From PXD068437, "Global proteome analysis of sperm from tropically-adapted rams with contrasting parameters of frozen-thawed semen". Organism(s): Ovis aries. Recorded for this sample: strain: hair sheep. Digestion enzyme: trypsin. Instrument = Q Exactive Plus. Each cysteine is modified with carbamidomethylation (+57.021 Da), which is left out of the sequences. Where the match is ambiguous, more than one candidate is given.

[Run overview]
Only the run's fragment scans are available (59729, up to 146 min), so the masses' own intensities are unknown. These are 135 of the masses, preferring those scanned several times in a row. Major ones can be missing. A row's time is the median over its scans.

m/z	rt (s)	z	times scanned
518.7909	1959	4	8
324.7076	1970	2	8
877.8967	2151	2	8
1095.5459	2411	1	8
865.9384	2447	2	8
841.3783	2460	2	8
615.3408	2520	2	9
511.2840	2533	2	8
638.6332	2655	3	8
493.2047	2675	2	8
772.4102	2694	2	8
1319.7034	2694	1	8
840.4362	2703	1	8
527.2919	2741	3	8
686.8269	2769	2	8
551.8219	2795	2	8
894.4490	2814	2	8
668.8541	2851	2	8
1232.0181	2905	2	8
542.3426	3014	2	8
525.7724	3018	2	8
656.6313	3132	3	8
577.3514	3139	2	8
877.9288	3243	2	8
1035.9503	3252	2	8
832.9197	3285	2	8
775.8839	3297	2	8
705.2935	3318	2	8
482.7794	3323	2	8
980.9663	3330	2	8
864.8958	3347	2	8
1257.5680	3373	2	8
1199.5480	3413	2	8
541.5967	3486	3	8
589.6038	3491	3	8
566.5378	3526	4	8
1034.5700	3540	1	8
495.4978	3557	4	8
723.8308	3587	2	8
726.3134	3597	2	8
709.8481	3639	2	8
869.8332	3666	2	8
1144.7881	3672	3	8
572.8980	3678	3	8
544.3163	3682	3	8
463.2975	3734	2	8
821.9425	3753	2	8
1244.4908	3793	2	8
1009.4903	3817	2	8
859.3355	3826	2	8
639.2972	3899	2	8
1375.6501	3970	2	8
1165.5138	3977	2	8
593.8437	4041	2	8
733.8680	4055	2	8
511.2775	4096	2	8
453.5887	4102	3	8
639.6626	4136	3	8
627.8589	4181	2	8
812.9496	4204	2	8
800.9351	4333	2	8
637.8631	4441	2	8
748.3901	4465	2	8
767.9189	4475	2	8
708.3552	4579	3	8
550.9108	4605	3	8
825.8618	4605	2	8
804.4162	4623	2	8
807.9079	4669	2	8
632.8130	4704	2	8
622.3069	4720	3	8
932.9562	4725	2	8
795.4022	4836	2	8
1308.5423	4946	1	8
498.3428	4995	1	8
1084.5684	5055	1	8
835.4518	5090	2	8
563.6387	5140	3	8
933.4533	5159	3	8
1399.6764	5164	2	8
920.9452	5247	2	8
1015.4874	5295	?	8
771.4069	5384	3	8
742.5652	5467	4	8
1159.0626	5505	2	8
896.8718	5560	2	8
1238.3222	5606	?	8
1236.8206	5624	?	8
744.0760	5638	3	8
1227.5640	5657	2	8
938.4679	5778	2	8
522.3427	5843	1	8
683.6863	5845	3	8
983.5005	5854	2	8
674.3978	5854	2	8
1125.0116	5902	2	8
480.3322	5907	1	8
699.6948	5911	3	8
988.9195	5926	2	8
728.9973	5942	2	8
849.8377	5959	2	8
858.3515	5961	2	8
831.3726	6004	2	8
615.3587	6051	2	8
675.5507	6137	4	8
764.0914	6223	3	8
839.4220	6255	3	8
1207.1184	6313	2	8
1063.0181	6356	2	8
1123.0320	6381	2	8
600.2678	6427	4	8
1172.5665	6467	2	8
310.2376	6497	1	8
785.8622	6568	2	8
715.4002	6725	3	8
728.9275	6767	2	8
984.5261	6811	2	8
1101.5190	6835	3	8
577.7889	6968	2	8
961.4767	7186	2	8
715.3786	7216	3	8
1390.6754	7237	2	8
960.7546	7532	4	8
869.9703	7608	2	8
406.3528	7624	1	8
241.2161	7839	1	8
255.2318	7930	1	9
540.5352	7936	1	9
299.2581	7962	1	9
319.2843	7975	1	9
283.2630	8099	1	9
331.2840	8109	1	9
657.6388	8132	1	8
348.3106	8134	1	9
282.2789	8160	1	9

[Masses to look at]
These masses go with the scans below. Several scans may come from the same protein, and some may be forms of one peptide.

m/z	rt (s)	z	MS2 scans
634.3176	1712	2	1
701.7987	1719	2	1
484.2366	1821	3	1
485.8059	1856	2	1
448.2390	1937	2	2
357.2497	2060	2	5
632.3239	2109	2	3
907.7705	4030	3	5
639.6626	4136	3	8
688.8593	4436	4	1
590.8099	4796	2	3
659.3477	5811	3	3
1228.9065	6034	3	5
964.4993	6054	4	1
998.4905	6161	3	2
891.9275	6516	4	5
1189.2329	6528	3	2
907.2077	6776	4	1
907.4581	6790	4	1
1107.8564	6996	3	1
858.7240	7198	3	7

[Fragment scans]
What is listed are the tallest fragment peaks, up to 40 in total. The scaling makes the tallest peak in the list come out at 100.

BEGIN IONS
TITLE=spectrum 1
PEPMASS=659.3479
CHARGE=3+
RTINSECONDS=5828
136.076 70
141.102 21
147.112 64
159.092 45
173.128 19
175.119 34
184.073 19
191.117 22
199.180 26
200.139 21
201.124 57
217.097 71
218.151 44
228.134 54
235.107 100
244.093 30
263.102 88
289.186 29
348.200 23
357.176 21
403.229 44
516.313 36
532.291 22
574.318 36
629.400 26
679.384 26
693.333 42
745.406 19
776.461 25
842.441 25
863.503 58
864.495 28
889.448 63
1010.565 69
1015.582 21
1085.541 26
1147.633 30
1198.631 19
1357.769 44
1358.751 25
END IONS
Candidate sequences:
* FDLNEPLHFSFLLNAAK, 0.99
Peak identities: 147.112 y(1), 218.151 y(2), 289.186 y(3), 403.229 y(4), 516.313 y(5), 629.400 y(6), 776.461 y(7), 863.503 y(8), 1010.565 y(9), 1147.633 y(10), 574.318 y(10)^2, 1357.769 y(12), 679.384 y(12)^2, 263.102 b(2), 200.139 y(2)-H2O, 201.124 y(2)-NH3, 235.107 a(2), 228.134 int LN, 244.093 int NE, 348.200 int PLH, 357.176 int LNE

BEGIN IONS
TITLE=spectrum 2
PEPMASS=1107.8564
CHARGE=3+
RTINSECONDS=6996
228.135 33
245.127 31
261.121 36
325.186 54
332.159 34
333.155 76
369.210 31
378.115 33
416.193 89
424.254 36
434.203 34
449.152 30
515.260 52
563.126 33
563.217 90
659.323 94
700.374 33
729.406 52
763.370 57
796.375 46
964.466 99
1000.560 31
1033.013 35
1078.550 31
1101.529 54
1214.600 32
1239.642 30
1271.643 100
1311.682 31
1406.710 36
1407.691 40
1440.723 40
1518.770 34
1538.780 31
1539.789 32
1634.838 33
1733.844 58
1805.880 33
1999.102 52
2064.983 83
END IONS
Candidate sequences:
* NAFTVLAMMDYPYATDFVGHLPAHPVQVGC, 0.90
Peak identities: 659.323 y(6), 796.375 y(7), 964.466 y(9), 1214.600 y(11), 1271.643 y(12), 1733.844 y(16), 2064.983 y(19), 1033.013 y(19)^2, 333.155 b(3), 434.203 b(4), 416.193 b(4)-H2O, 515.260 b(5)-H2O, 700.374 b(7)-NH3, 228.135 int VQ, 261.121 int YP, 325.186 int PVQ, 332.159 int PYA, 378.115 int MMD, 424.254 int PVQV, 449.152 int AMMD

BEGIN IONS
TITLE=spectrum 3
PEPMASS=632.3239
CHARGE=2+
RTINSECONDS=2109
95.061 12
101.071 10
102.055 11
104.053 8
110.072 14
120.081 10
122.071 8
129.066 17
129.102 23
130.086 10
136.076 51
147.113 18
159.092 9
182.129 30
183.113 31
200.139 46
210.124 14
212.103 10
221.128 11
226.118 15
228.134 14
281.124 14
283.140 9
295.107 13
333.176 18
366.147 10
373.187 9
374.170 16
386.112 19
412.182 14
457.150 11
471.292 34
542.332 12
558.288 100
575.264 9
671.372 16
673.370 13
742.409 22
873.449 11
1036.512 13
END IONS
Candidate sequences:
* QVYMALPQGEK, 0.99
Peak identities: 147.113 y(1), 333.176 y(3), 558.288 y(5), 671.372 y(6), 742.409 y(7), 873.449 y(8), 1036.512 y(9), 228.134 b(2), 129.102 y(1)-H2O, 130.086 y(1)-NH3, 210.124 b(2)-H2O, 373.187 b(3)-H2O, 374.170 b(3)-NH3, 575.264 b(5)-H2O, 101.071 a(1), 200.139 a(2), 226.118 int PQ, 283.140 int PQG, 366.147 int YMA, 412.182 int PQGE, 102.055 immonium E, 104.053 immonium M, 136.076 immonium Y

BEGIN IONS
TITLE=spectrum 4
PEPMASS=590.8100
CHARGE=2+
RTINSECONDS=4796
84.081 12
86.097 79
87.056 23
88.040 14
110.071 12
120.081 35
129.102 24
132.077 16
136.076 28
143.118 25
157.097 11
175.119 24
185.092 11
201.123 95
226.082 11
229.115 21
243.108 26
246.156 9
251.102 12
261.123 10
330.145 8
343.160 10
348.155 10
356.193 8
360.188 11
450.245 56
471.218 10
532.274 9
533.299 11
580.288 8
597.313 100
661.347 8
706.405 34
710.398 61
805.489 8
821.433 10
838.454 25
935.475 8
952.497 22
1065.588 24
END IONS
Candidate sequences:
* DLNQLFGFAR, 0.99
Peak identities: 175.119 y(1), 246.156 y(2), 450.245 y(4), 597.313 y(5), 710.398 y(6), 838.454 y(7), 952.497 y(8), 1065.588 y(9), 533.299 y(9)^2, 229.115 b(2), 343.160 b(3), 471.218 b(4), 580.288 y(5)-NH3, 821.433 y(7)-NH3, 88.040 a(1), 201.123 a(2), 243.108 int NQ, 356.193 int LNQ, 86.097 immonium L/I, 87.056 immonium N, 120.081 immonium F

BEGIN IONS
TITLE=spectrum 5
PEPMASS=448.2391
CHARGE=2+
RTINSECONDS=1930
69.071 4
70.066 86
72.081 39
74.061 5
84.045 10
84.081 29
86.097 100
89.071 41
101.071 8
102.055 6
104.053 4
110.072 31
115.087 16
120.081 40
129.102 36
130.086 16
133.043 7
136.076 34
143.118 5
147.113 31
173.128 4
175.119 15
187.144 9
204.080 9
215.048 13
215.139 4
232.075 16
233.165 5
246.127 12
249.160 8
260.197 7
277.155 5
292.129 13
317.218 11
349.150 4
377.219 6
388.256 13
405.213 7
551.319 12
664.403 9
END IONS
Candidate sequences:
* ACLYAGIK, 0.99
Peak identities: 147.113 y(1), 260.197 y(2), 317.218 y(3), 388.256 y(4), 551.319 y(5), 664.403 y(6), 232.075 b(2), 129.102 y(1)-H2O, 130.086 y(1)-NH3, 204.080 a(2), 292.129 int YAG, 405.213 int LYAG, 84.081 immonium K-NH3, 86.097 immonium L/I, 133.043 immonium C(cam), 136.076 immonium Y

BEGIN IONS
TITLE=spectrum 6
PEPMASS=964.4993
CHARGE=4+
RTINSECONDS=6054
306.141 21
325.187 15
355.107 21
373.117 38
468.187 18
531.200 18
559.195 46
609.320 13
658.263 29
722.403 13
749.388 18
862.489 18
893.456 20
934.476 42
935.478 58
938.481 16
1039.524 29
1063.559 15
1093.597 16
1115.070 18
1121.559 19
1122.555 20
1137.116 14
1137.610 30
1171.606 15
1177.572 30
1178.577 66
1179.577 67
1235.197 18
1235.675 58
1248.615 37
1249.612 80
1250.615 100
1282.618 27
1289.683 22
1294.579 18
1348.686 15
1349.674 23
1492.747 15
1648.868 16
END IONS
Candidate sequences:
* AEAVLQHIAELNPYVHVTSSSIPLNETTDLSFLDK picked at isotope +3, 0.90
Peak identities: 609.320 y(5), 722.403 y(6), 938.481 y(8), 1039.524 y(9), 1282.618 y(11), 1492.747 y(13), 749.388 b(7), 862.489 b(8), 1289.683 b(12), 1648.868 b(15), 893.456 b(16)^2, 934.476 b(17)-NH3^2, 1115.070 b(21)-H2O^2, 1171.606 b(22)-H2O^2, 325.187 int LNP

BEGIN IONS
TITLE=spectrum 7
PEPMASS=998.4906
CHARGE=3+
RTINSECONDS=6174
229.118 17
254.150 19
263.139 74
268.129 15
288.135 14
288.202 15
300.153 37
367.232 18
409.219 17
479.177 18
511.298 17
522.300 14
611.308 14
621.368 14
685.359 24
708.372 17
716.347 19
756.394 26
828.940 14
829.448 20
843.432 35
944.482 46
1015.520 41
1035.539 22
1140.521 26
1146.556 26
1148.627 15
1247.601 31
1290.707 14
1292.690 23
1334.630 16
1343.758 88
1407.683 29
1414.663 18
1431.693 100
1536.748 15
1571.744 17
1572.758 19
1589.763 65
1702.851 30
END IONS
Candidate sequences:
* EGIIDTFDLTWLGTPSTMATSASSHLNK, 0.90
Peak identities: 511.298 y(4), 685.359 y(6), 756.394 y(7), 843.432 y(8), 944.482 y(9), 1015.520 y(10), 1146.556 y(11), 1247.601 y(12), 1334.630 y(13), 1431.693 y(14), 716.347 y(14)^2, 1589.763 y(16), 1702.851 y(17), 300.153 b(3), 1414.663 y(14)-NH3, 1571.744 y(16)-H2O, 1572.758 y(16)-NH3, 611.308 b(6)-H2O, 229.118 int ID, 288.135 int TW, 479.177 int DTFD

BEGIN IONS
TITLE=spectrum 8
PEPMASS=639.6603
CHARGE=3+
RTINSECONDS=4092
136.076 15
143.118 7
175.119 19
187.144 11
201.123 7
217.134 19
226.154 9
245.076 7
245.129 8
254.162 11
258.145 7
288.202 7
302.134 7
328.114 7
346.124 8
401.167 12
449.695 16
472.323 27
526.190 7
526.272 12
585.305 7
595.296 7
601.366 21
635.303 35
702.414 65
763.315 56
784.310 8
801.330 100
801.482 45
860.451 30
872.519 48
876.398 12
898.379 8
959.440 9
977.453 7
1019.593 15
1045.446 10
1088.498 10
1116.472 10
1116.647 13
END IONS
Candidate sequences:
* RPSANCDPFAVTEALIR, 0.99
Peak identities: 175.119 y(1), 288.202 y(2), 472.323 y(4), 601.366 y(5), 702.414 y(6), 801.482 y(7), 872.519 y(8), 1019.593 y(9), 1116.647 y(10), 254.162 b(2), 526.272 b(5), 801.330 b(7), 401.167 b(7)^2, 898.379 b(8), 449.695 b(8)^2, 1045.446 b(9), 784.310 b(7)-NH3, 201.123 int VT, 217.134 int PF-CO, 245.129 int PF, 302.134 int TEA
Probable co-eluting peptide: RPCFSDLTLDETYVPKPFDEK, charge 4, m/z 640.06; its peaks: 635.303 y(5), 763.315 b(6), 860.451 y(7), 876.398 b(7), 977.453 b(8)

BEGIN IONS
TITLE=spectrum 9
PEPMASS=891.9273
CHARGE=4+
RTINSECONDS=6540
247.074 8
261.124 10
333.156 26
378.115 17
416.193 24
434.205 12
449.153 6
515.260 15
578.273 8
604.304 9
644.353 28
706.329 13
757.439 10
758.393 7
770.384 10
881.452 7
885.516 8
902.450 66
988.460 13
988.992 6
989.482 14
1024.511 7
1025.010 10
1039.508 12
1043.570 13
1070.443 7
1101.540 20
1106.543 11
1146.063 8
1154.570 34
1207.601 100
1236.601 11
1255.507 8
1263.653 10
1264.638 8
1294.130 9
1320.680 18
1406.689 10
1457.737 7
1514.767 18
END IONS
Against scan 2, the neutral mass is about 243.13 Da heavier. The peaks in common include scan 2's b(3) and b(4). Moved by the same mass: scan 2's y(6) to 902.450 (y(8) here), y(7) to 1039.508 (y(9) here), y(9) to 1207.601 (y(11) here), y(11) to 1457.737 (y(13) here), y(12) to 1514.767 (y(14) here).
Candidate sequences:
* NAFTVLAMMDYPYATDFVGHLPAHPVQVGCSR, 0.90
Peak identities: 578.273 y(5), 706.329 y(6), 902.450 y(8), 1039.508 y(9), 1207.601 y(11), 604.304 y(11)^2, 1320.680 y(12), 1457.737 y(13), 1514.767 y(14), 988.992 y(18)^2, 1024.511 y(19)^2, 1154.570 y(21)^2, 333.156 b(3), 434.205 b(4), 1146.063 y(21)-NH3^2, 416.193 b(4)-H2O, 515.260 b(5)-H2O, 247.074 int MD, 261.124 int YP, 378.115 int MMD, 449.153 int AMMD, 1025.010 y(19)^2 iso1

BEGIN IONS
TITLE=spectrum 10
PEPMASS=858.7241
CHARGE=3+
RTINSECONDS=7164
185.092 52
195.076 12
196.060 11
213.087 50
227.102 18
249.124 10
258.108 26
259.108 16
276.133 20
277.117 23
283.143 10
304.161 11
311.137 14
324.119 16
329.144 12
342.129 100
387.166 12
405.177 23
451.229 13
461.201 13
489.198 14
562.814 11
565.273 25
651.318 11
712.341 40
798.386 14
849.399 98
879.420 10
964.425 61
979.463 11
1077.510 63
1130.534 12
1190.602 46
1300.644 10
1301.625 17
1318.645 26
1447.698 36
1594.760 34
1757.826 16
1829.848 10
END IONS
Candidate sequences:
* DPEFQEAYFEQLLDHFNFER, 0.99
Peak identities: 304.161 y(2), 451.229 y(3), 565.273 y(4), 283.143 y(4)^2, 712.341 y(5), 849.399 y(6), 964.425 y(7), 1077.510 y(8), 1190.602 y(9), 1318.645 y(10), 1447.698 y(11), 1594.760 y(12), 1757.826 y(13), 879.420 y(13)^2, 979.463 y(15)^2, 213.087 b(2), 342.129 b(3), 489.198 b(4), 1300.644 y(10)-H2O, 1301.625 y(10)-NH3, 651.318 y(10)-NH3^2, 195.076 b(2)-H2O, 324.119 b(3)-H2O, 185.092 a(2), 461.201 a(4), 227.102 int PE, 249.124 int EF-CO, 258.108 int QE, 259.108 int EF-H2O, 276.133 int FQ, 277.117 int EF, 311.137 int YF, 329.144 int QEA, 387.166 int EFQ-H2O, 405.177 int EFQ

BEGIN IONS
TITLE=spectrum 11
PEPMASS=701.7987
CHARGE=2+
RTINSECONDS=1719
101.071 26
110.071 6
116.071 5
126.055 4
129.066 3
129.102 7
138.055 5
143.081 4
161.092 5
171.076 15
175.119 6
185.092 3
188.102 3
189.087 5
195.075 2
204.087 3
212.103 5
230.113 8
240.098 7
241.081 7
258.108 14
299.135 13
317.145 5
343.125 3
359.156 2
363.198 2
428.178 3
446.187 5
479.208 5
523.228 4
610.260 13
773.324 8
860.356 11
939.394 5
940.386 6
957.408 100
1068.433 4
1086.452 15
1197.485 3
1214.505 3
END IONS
Candidate sequences:
* STQEPSYSCSTR, 0.99
Peak identities: 175.119 y(1), 363.198 y(3), 523.228 y(4), 610.260 y(5), 773.324 y(6), 860.356 y(7), 957.408 y(8), 479.208 y(8)^2, 1086.452 y(9), 1214.505 y(10), 189.087 b(2), 317.145 b(3), 446.187 b(4), 939.394 y(8)-H2O, 940.386 y(8)-NH3, 1068.433 y(9)-H2O, 1197.485 y(10)-NH3, 171.076 b(2)-H2O, 299.135 b(3)-H2O, 428.178 b(4)-H2O, 161.092 a(2), 185.092 int PS, 212.103 int TQ-H2O, 230.113 int TQ, 240.098 int QE-H2O, 258.108 int QE, 359.156 int TQE, 101.071 immonium Q

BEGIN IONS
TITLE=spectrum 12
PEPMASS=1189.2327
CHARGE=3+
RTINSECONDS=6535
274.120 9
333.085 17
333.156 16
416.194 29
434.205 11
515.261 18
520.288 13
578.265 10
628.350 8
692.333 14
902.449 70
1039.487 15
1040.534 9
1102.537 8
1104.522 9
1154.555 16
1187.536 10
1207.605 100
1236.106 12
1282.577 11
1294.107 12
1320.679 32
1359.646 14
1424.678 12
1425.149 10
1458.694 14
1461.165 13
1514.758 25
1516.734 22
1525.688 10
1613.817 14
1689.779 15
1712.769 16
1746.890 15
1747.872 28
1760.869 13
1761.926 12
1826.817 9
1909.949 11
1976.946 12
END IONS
Candidate sequences:
* NAFTVLAMMDYPYATDFVGHLPAHPVQVGCSR picked at isotope +1, 0.90
Peak identities: 578.265 y(5), 902.449 y(8), 1207.605 y(11), 1320.679 y(12), 1514.758 y(14), 1613.817 y(15), 1760.869 y(16), 1976.946 y(18), 1154.555 y(21)^2, 1236.106 y(22)^2, 1424.678 y(25)^2, 1516.734 y(27)^2, 333.156 b(3), 434.205 b(4), 1689.779 b(15), 416.194 b(4)-H2O, 515.261 b(5)-H2O, 628.350 b(6)-H2O

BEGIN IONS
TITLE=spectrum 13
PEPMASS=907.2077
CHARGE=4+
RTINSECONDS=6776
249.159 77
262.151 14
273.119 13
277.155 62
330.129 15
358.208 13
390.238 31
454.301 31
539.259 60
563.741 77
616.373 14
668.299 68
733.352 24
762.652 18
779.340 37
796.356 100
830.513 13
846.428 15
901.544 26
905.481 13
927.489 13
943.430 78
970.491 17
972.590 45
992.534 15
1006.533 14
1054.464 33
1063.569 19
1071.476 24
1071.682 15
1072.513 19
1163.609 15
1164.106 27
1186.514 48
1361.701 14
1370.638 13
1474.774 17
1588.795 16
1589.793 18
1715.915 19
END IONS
Candidate sequences:
* YLIVDFSKPEAPLEIHSAMLALDQFQENYSR picked at isotope +1, 0.90
Peak identities: 262.151 y(2), 539.259 y(4), 668.299 y(5), 796.356 y(6), 943.430 y(7), 1071.476 y(8), 1186.514 y(9), 1370.638 y(11), 277.155 b(2), 390.238 b(3), 1063.569 b(9), 1715.915 b(15), 1163.609 b(21)^2, 779.340 y(6)-NH3, 1054.464 y(8)-NH3, 733.352 y(12)-H2O^2, 249.159 a(2), 1164.106 b(21)^2 iso1

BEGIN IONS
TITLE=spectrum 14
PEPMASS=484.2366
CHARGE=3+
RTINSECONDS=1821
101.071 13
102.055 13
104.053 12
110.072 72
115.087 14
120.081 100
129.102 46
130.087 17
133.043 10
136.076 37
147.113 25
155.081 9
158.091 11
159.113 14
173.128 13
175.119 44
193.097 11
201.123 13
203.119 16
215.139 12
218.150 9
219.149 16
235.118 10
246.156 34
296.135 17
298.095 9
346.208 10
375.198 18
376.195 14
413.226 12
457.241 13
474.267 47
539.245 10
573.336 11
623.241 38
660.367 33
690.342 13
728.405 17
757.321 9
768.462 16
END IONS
Candidate sequences:
* ASHPDDPASVVEAR, 0.99
Peak identities: 175.119 y(1), 246.156 y(2), 375.198 y(3), 474.267 y(4), 573.336 y(5), 660.367 y(6), 296.135 b(3), 623.241 b(6), 158.091 y(1)-NH3, 457.241 y(4)-NH3, 235.118 int HP, 102.055 immonium E, 110.072 immonium H

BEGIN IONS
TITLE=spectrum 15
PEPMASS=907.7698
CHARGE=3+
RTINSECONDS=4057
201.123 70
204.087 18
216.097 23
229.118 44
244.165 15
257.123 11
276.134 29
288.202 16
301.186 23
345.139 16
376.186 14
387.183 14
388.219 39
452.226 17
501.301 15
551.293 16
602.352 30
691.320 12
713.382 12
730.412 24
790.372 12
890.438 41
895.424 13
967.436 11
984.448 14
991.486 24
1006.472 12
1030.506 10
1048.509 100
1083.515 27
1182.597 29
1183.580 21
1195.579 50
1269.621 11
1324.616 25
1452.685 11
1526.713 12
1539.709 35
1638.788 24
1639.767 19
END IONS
Candidate sequences:
* DLFQQGASHVVSQEFGTCQTLSGPK, 0.99
Peak identities: 244.165 y(2), 301.186 y(3), 388.219 y(4), 501.301 y(5), 602.352 y(6), 730.412 y(7), 890.438 y(8), 991.486 y(9), 1048.509 y(10), 1195.579 y(11), 1324.616 y(12), 1452.685 y(13), 1539.709 y(14), 1638.788 y(15), 229.118 b(2), 376.186 b(3), 984.448 b(9), 1083.515 b(10), 1182.597 b(11), 1269.621 b(12), 1526.713 b(14), 713.382 y(7)-NH3, 1030.506 y(10)-H2O, 967.436 b(9)-NH3, 201.123 a(2), 216.097 int SQ, 257.123 int QQ, 276.134 int FQ, 345.139 int SQE

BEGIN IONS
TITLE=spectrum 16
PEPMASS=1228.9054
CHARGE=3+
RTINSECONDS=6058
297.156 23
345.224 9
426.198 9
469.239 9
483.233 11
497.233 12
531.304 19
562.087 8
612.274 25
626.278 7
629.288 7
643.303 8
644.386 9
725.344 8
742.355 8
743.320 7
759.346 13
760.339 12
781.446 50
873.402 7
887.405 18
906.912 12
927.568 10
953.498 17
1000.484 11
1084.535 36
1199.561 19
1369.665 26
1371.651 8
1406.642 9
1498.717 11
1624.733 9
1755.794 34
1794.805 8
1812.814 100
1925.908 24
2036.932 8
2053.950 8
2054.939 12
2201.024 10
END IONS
Candidate sequences:
* IGGTNAEVMPAQWEFQIGPCEGIDMGDHLWVAR, 0.99
Peak identities: 345.224 y(3), 531.304 y(4), 644.386 y(5), 781.446 y(6), 953.498 y(8), 1084.535 y(9), 1199.561 y(10), 1369.665 y(12), 1498.717 y(13), 1755.794 y(15), 1812.814 y(16), 906.912 y(16)^2, 1925.908 y(17), 2053.950 y(18), 2201.024 y(19), 1406.642 y(24)^2, 643.303 b(7), 1794.805 y(16)-H2O, 2036.932 y(18)-NH3, 426.198 b(5)-NH3, 497.233 b(6)-NH3, 626.278 b(7)-NH3, 725.344 b(8)-NH3, 297.156 int PAQ, 483.233 int PAQW, 612.274 int PAQWE, 759.346 int PAQWEF, 2054.939 y(18) iso1

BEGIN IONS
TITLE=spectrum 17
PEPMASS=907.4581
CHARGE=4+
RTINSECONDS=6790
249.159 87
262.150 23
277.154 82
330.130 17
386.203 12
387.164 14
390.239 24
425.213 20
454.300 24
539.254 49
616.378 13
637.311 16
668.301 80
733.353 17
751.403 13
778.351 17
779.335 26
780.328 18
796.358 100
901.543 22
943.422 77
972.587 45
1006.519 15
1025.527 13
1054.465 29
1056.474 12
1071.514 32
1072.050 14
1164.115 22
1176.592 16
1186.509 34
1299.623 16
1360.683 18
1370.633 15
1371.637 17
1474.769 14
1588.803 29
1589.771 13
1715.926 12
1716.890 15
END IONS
Candidate sequences:
* YLIVDFSKPEAPLEIHSAMLALDQFQENYSR picked at isotope +2, 0.90
Peak identities: 262.150 y(2), 425.213 y(3), 539.254 y(4), 668.301 y(5), 796.358 y(6), 943.422 y(7), 1186.509 y(9), 1370.633 y(11), 277.154 b(2), 390.239 b(3), 751.403 b(6), 1715.926 b(15), 778.351 y(6)-H2O, 779.335 y(6)-NH3, 1054.465 y(8)-NH3, 733.353 y(12)-H2O^2, 249.159 a(2), 1371.637 y(11) iso1

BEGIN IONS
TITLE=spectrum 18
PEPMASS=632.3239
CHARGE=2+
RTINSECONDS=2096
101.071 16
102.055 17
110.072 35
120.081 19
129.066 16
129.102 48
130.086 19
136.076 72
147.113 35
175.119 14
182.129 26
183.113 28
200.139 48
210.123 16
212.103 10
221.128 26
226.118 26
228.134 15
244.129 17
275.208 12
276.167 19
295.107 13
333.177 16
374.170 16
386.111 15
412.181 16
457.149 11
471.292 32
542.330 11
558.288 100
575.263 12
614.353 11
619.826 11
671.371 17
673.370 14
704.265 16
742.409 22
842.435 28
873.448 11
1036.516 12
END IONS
The same precursor as scan 3 and at about the same time. The peaks in common include scan 3's b(2), y(1), y(3), y(5), y(6), y(7), y(8) and y(9).
Candidate sequences:
* QVYMALPQGEK, 0.99
Peak identities: 147.113 y(1), 333.177 y(3), 558.288 y(5), 671.371 y(6), 742.409 y(7), 873.448 y(8), 1036.516 y(9), 228.134 b(2), 129.102 y(1)-H2O, 130.086 y(1)-NH3, 210.123 b(2)-H2O, 374.170 b(3)-NH3, 575.263 b(5)-H2O, 101.071 a(1), 200.139 a(2), 226.118 int PQ, 412.181 int PQGE, 102.055 immonium E, 136.076 immonium Y

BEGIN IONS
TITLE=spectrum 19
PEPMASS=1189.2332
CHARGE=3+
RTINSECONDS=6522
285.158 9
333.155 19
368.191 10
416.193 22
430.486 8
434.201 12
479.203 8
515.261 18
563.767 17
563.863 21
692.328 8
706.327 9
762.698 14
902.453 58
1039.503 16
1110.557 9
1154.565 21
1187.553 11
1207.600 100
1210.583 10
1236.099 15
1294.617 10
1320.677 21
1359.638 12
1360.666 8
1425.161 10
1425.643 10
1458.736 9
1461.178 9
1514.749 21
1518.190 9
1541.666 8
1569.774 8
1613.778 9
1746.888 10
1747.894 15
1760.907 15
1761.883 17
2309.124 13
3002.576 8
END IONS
Candidate sequences:
* NAFTVLAMMDYPYATDFVGHLPAHPVQVGCSR picked at isotope +1, 0.90
Peak identities: 479.203 y(4), 706.327 y(6), 902.453 y(8), 1039.503 y(9), 1110.557 y(10), 1207.600 y(11), 1320.677 y(12), 1514.749 y(14), 1760.907 y(16), 1154.565 y(21)^2, 1236.099 y(22)^2, 333.155 b(3), 434.201 b(4), 416.193 b(4)-H2O, 515.261 b(5)-H2O, 285.158 int QVG

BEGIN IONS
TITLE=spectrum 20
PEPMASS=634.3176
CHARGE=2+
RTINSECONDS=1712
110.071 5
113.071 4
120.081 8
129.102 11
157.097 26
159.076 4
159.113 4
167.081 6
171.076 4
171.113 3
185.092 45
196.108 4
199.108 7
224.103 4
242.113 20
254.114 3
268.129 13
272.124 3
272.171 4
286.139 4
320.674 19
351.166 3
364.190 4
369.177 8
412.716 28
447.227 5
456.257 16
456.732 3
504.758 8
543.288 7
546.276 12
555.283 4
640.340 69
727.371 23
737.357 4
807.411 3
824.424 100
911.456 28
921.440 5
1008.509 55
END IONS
Candidate sequences:
* ASTPSPSPSPSPR, 0.99
Peak identities: 272.171 y(2), 456.257 y(4), 543.288 y(5), 640.340 y(6), 320.674 y(6)^2, 727.371 y(7), 364.190 y(7)^2, 824.424 y(8), 412.716 y(8)^2, 911.456 y(9), 1008.509 y(10), 504.758 y(10)^2, 555.283 y(11)^2, 159.076 b(2), 447.227 y(9)-H2O^2, 546.276 y(11)-H2O^2, 242.113 b(3)-H2O, 157.097 int PS-CO, 167.081 int PS-H2O, 171.113 int TP-CO, 185.092 int PS, 199.108 int TP, 254.114 int SPS-H2O, 268.129 int STP-H2O, 272.124 int SPS, 286.139 int STP, 369.177 int PSPS

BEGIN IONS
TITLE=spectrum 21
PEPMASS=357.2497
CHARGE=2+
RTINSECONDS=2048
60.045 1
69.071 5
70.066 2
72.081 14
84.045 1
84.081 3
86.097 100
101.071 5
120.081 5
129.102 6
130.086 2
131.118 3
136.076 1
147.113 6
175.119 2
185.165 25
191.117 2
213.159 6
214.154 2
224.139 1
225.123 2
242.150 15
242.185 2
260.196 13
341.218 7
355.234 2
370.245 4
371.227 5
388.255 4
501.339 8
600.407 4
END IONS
Candidate sequences:
* LVLAGIK, 0.99
Peak identities: 147.113 y(1), 260.196 y(2), 388.255 y(4), 501.339 y(5), 600.407 y(6), 213.159 b(2), 129.102 y(1)-H2O, 130.086 y(1)-NH3, 242.185 y(2)-H2O, 370.245 y(4)-H2O, 371.227 y(4)-NH3, 185.165 a(2), 242.150 int LAG, 341.218 int VLAG, 355.234 int LAGI, 72.081 immonium V, 84.081 immonium K-NH3, 86.097 immonium L/I

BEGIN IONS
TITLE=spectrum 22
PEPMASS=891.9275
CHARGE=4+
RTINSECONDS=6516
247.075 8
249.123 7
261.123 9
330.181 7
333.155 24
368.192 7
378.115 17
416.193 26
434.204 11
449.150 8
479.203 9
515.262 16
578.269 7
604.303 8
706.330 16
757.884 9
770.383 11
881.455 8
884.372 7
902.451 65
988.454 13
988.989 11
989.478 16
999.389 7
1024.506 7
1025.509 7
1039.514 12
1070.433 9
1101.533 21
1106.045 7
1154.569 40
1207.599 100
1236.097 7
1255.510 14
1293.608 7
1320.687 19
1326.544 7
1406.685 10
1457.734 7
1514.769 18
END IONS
Same precursor as scan 9 and at about the same time. Shared peaks include that scan's y(11), y(11)^2, y(12), y(13), y(14), y(18)^2, y(19)^2 and y(21)^2.
Candidate sequences:
* NAFTVLAMMDYPYATDFVGHLPAHPVQVGCSR, 0.99
Peak identities: 479.203 y(4), 578.269 y(5), 706.330 y(6), 902.451 y(8), 1039.514 y(9), 1207.599 y(11), 604.303 y(11)^2, 1320.687 y(12), 1457.734 y(13), 1514.769 y(14), 757.884 y(14)^2, 988.989 y(18)^2, 1024.506 y(19)^2, 1106.045 y(20)^2, 1154.569 y(21)^2, 1236.097 y(22)^2, 1293.608 y(23)^2, 333.155 b(3), 434.204 b(4), 416.193 b(4)-H2O, 515.262 b(5)-H2O, 247.075 int MD, 249.123 int FT, 261.123 int YP, 378.115 int MMD, 449.150 int AMMD

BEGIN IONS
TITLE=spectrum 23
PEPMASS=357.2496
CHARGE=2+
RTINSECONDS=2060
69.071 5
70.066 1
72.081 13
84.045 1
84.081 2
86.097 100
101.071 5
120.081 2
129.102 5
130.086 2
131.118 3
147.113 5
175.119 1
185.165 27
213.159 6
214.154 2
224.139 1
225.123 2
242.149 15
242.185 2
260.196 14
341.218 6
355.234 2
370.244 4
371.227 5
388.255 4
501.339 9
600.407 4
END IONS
The same precursor as scan 21 and at about the same time. Recurring here: scan 21's b(2), y(1), y(2), y(4), y(5) and y(6).
Candidate sequences:
* LVLAGIK, 0.99
Peak identities: 147.113 y(1), 260.196 y(2), 388.255 y(4), 501.339 y(5), 600.407 y(6), 213.159 b(2), 129.102 y(1)-H2O, 130.086 y(1)-NH3, 242.185 y(2)-H2O, 370.244 y(4)-H2O, 371.227 y(4)-NH3, 185.165 a(2), 242.149 int LAG, 341.218 int VLAG, 355.234 int LAGI, 72.081 immonium V, 84.081 immonium K-NH3, 86.097 immonium L/I

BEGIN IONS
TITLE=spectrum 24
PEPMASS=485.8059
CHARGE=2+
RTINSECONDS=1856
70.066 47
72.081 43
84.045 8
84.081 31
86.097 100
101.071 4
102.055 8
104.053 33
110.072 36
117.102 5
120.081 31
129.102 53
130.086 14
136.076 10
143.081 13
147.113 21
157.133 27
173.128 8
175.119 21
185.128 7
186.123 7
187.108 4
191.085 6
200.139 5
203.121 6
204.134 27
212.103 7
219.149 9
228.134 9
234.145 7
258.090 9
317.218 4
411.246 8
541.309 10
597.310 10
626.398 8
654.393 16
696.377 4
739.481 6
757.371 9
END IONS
Candidate sequences:
* RLEAALIGK, 0.99
Peak identities: 147.113 y(1), 204.134 y(2), 317.218 y(3), 541.309 b(5), 654.393 b(6), 129.102 y(1)-H2O, 130.086 y(1)-NH3, 186.123 y(2)-H2O, 187.108 y(2)-NH3, 626.398 a(6), 84.045 immonium E-H2O, 84.081 immonium K-NH3, 86.097 immonium L/I, 102.055 immonium E

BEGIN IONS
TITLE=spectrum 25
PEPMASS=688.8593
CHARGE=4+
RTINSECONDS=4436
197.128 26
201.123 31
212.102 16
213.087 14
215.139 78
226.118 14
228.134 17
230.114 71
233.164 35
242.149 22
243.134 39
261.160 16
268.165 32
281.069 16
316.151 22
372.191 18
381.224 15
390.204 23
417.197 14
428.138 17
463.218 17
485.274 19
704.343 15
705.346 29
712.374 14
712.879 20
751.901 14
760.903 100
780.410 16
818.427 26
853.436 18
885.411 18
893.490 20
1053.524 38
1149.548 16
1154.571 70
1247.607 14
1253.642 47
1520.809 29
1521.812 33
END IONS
Candidate sequences:
* EIFISDITQANPGIVTCLENRPHK, 0.99
Peak identities: 381.224 y(3), 780.410 y(6), 893.490 y(7), 1053.524 y(8), 1154.571 y(9), 1253.642 y(10), 712.374 y(12)^2, 1520.809 y(13), 760.903 y(13)^2, 853.436 y(15)^2, 243.134 b(2), 390.204 b(3), 705.346 b(6), 818.427 b(7), 751.901 y(13)-H2O^2, 372.191 b(3)-H2O, 485.274 b(4)-H2O, 215.139 a(2), 201.123 int IS, 212.102 int NP, 230.114 int TQ, 233.164 int IF-CO, 261.160 int IF, 268.165 int PGI, 316.151 int ISD, 417.197 int SDIT, 463.218 int FISD, 712.879 y(12)^2 iso1, 1521.812 y(13) iso1

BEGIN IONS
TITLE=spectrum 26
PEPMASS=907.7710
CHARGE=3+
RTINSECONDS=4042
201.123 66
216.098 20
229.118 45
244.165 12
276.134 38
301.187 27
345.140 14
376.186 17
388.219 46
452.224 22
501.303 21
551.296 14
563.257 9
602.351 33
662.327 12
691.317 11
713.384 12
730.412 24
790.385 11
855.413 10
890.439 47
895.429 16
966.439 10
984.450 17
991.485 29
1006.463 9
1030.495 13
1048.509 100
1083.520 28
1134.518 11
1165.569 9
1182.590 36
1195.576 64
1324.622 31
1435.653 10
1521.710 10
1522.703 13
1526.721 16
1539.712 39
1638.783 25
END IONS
The same precursor as scan 15 and at about the same time. Shared peaks include scan 15's y(7), y(8), y(9), y(10), y(11), y(12), y(14) and y(15).
Candidate sequences:
* DLFQQGASHVVSQEFGTCQTLSGPK, 0.99
Peak identities: 244.165 y(2), 301.187 y(3), 388.219 y(4), 501.303 y(5), 602.351 y(6), 730.412 y(7), 890.439 y(8), 991.485 y(9), 1048.509 y(10), 1195.576 y(11), 1324.622 y(12), 1539.712 y(14), 1638.783 y(15), 229.118 b(2), 376.186 b(3), 984.450 b(9), 1083.520 b(10), 1182.590 b(11), 1526.721 b(14), 713.384 y(7)-NH3, 1030.495 y(10)-H2O, 1435.653 y(13)-NH3, 1521.710 y(14)-H2O, 966.439 b(9)-H2O, 1165.569 b(11)-NH3, 201.123 a(2), 216.098 int SQ, 276.134 int FQ, 345.140 int SQE, 1522.703 y(14)-H2O iso1

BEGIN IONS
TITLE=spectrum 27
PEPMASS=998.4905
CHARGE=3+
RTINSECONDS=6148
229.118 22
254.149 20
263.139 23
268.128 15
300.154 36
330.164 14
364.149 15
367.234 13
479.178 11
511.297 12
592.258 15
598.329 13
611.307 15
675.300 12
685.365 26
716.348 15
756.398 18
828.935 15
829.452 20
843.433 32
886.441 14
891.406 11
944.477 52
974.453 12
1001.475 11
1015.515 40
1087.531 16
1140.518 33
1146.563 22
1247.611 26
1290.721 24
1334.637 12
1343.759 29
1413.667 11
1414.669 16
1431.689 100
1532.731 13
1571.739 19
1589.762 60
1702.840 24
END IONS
Same precursor as scan 7 and at about the same time. The peaks in common include that scan's y(10), y(11), y(12), y(13), y(14), y(14)^2, y(16) and y(17).
Candidate sequences:
* EGIIDTFDLTWLGTPSTMATSASSHLNK, 0.99
Peak identities: 511.297 y(4), 598.329 y(5), 685.365 y(6), 756.398 y(7), 843.433 y(8), 944.477 y(9), 1015.515 y(10), 1146.563 y(11), 1247.611 y(12), 1334.637 y(13), 1431.689 y(14), 716.348 y(14)^2, 1532.731 y(15), 1589.762 y(16), 1702.840 y(17), 300.154 b(3), 891.406 b(8), 1413.667 y(14)-H2O, 1414.669 y(14)-NH3, 1571.739 y(16)-H2O, 611.307 b(6)-H2O, 1087.531 b(10)-H2O, 229.118 int ID, 330.164 int IDT, 364.149 int DTF, 479.178 int DTFD

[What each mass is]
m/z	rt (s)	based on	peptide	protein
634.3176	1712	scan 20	ASTPSPSPSPSPR	Glutamine synthetase (A0A835ZZX4)
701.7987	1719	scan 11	STQEPSYSCSTR	Glutamine synthetase (A0A835ZZX4)
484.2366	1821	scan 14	ASHPDDPASVVEAR	Dipeptidyl peptidase 2 (A0A6P7DT94)
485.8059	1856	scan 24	RLEAALIGK	Dipeptidyl peptidase 2 (A0A6P7DT94)
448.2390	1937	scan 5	ACLYAGIK	Glutamine synthetase (A0A835ZZX4)
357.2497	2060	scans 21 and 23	LVLAGIK	Ubiquitin-like modifier-activating enzyme 6 (A0A836A715)
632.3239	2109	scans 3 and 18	QVYMALPQGEK	Glutamine synthetase (A0A835ZZX4)
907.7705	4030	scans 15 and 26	DLFQQGASHVVSQEFGTCQTLSGPK	Dipeptidyl peptidase 2 (A0A6P7DT94)
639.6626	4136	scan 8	RPSANCDPFAVTEALIR	Glutamine synthetase (A0A835ZZX4)
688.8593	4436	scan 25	EIFISDITQANPGIVTCLENRPHK	Ubiquitin-like modifier-activating enzyme 6 (A0A836A715)
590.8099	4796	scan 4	DLNQLFGFAR	Dipeptidyl peptidase 2 (A0A6P7DT94)
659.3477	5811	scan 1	FDLNEPLHFSFLLNAAK	Ubiquitin-like modifier-activating enzyme 6 (A0A836A715)
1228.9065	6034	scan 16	IGGTNAEVMPAQWEFQIGPCEGIDMGDHLWVAR	Glutamine synthetase (A0A835ZZX4)
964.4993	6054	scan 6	AEAVLQHIAELNPYVHVTSSSIPLNETTDLSFLDK picked at isotope +3	Ubiquitin-like modifier-activating enzyme 6 (A0A836A715)
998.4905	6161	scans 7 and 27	EGIIDTFDLTWLGTPSTMATSASSHLNK	Glutamine synthetase (A0A835ZZX4)
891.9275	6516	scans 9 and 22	NAFTVLAMMDYPYATDFVGHLPAHPVQVGCSR	Dipeptidyl peptidase 2 (A0A6P7DT94)
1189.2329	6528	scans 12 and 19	NAFTVLAMMDYPYATDFVGHLPAHPVQVGCSR picked at isotope +1	Dipeptidyl peptidase 2 (A0A6P7DT94)
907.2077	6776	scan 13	YLIVDFSKPEAPLEIHSAMLALDQFQENYSR picked at isotope +1	Ubiquitin-like modifier-activating enzyme 6 (A0A836A715)
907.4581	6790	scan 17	YLIVDFSKPEAPLEIHSAMLALDQFQENYSR picked at isotope +2	Ubiquitin-like modifier-activating enzyme 6 (A0A836A715)
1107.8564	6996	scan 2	NAFTVLAMMDYPYATDFVGHLPAHPVQVGC	Dipeptidyl peptidase 2 (A0A6P7DT94)
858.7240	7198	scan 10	DPEFQEAYFEQLLDHFNFER	Dipeptidyl peptidase 2 (A0A6P7DT94)

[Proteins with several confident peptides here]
- Scans 1, 6, 13, 17, 21, 23 and 25: 5 peptides of Ubiquitin-like modifier-activating enzyme 6 (JEQ12_017450, A0A836A715). These scans cover residues 1009-1015, 1048-1082, 1144-1167, 1240-1270 and 1676-1692 of its 1986 residues.
- Scans 2, 4, 9, 10, 12, 14, 15, 19, 22, 24 and 26: 7 peptides of Dipeptidyl peptidase 2 (JEQ12_013353, A0A6P7DT94). These scans cover residues 33-52, 234-300 and 454-476 of its 488 residues.
- Scans 3, 5, 7, 8, 11, 16, 18, 20 and 27: 7 peptides of Glutamine synthetase (JEQ12_003927, A0A835ZZX4). These scans cover residues 242-253, 259-271, 298-325, 329-339, 496-536 and 655-671 of its 687 residues.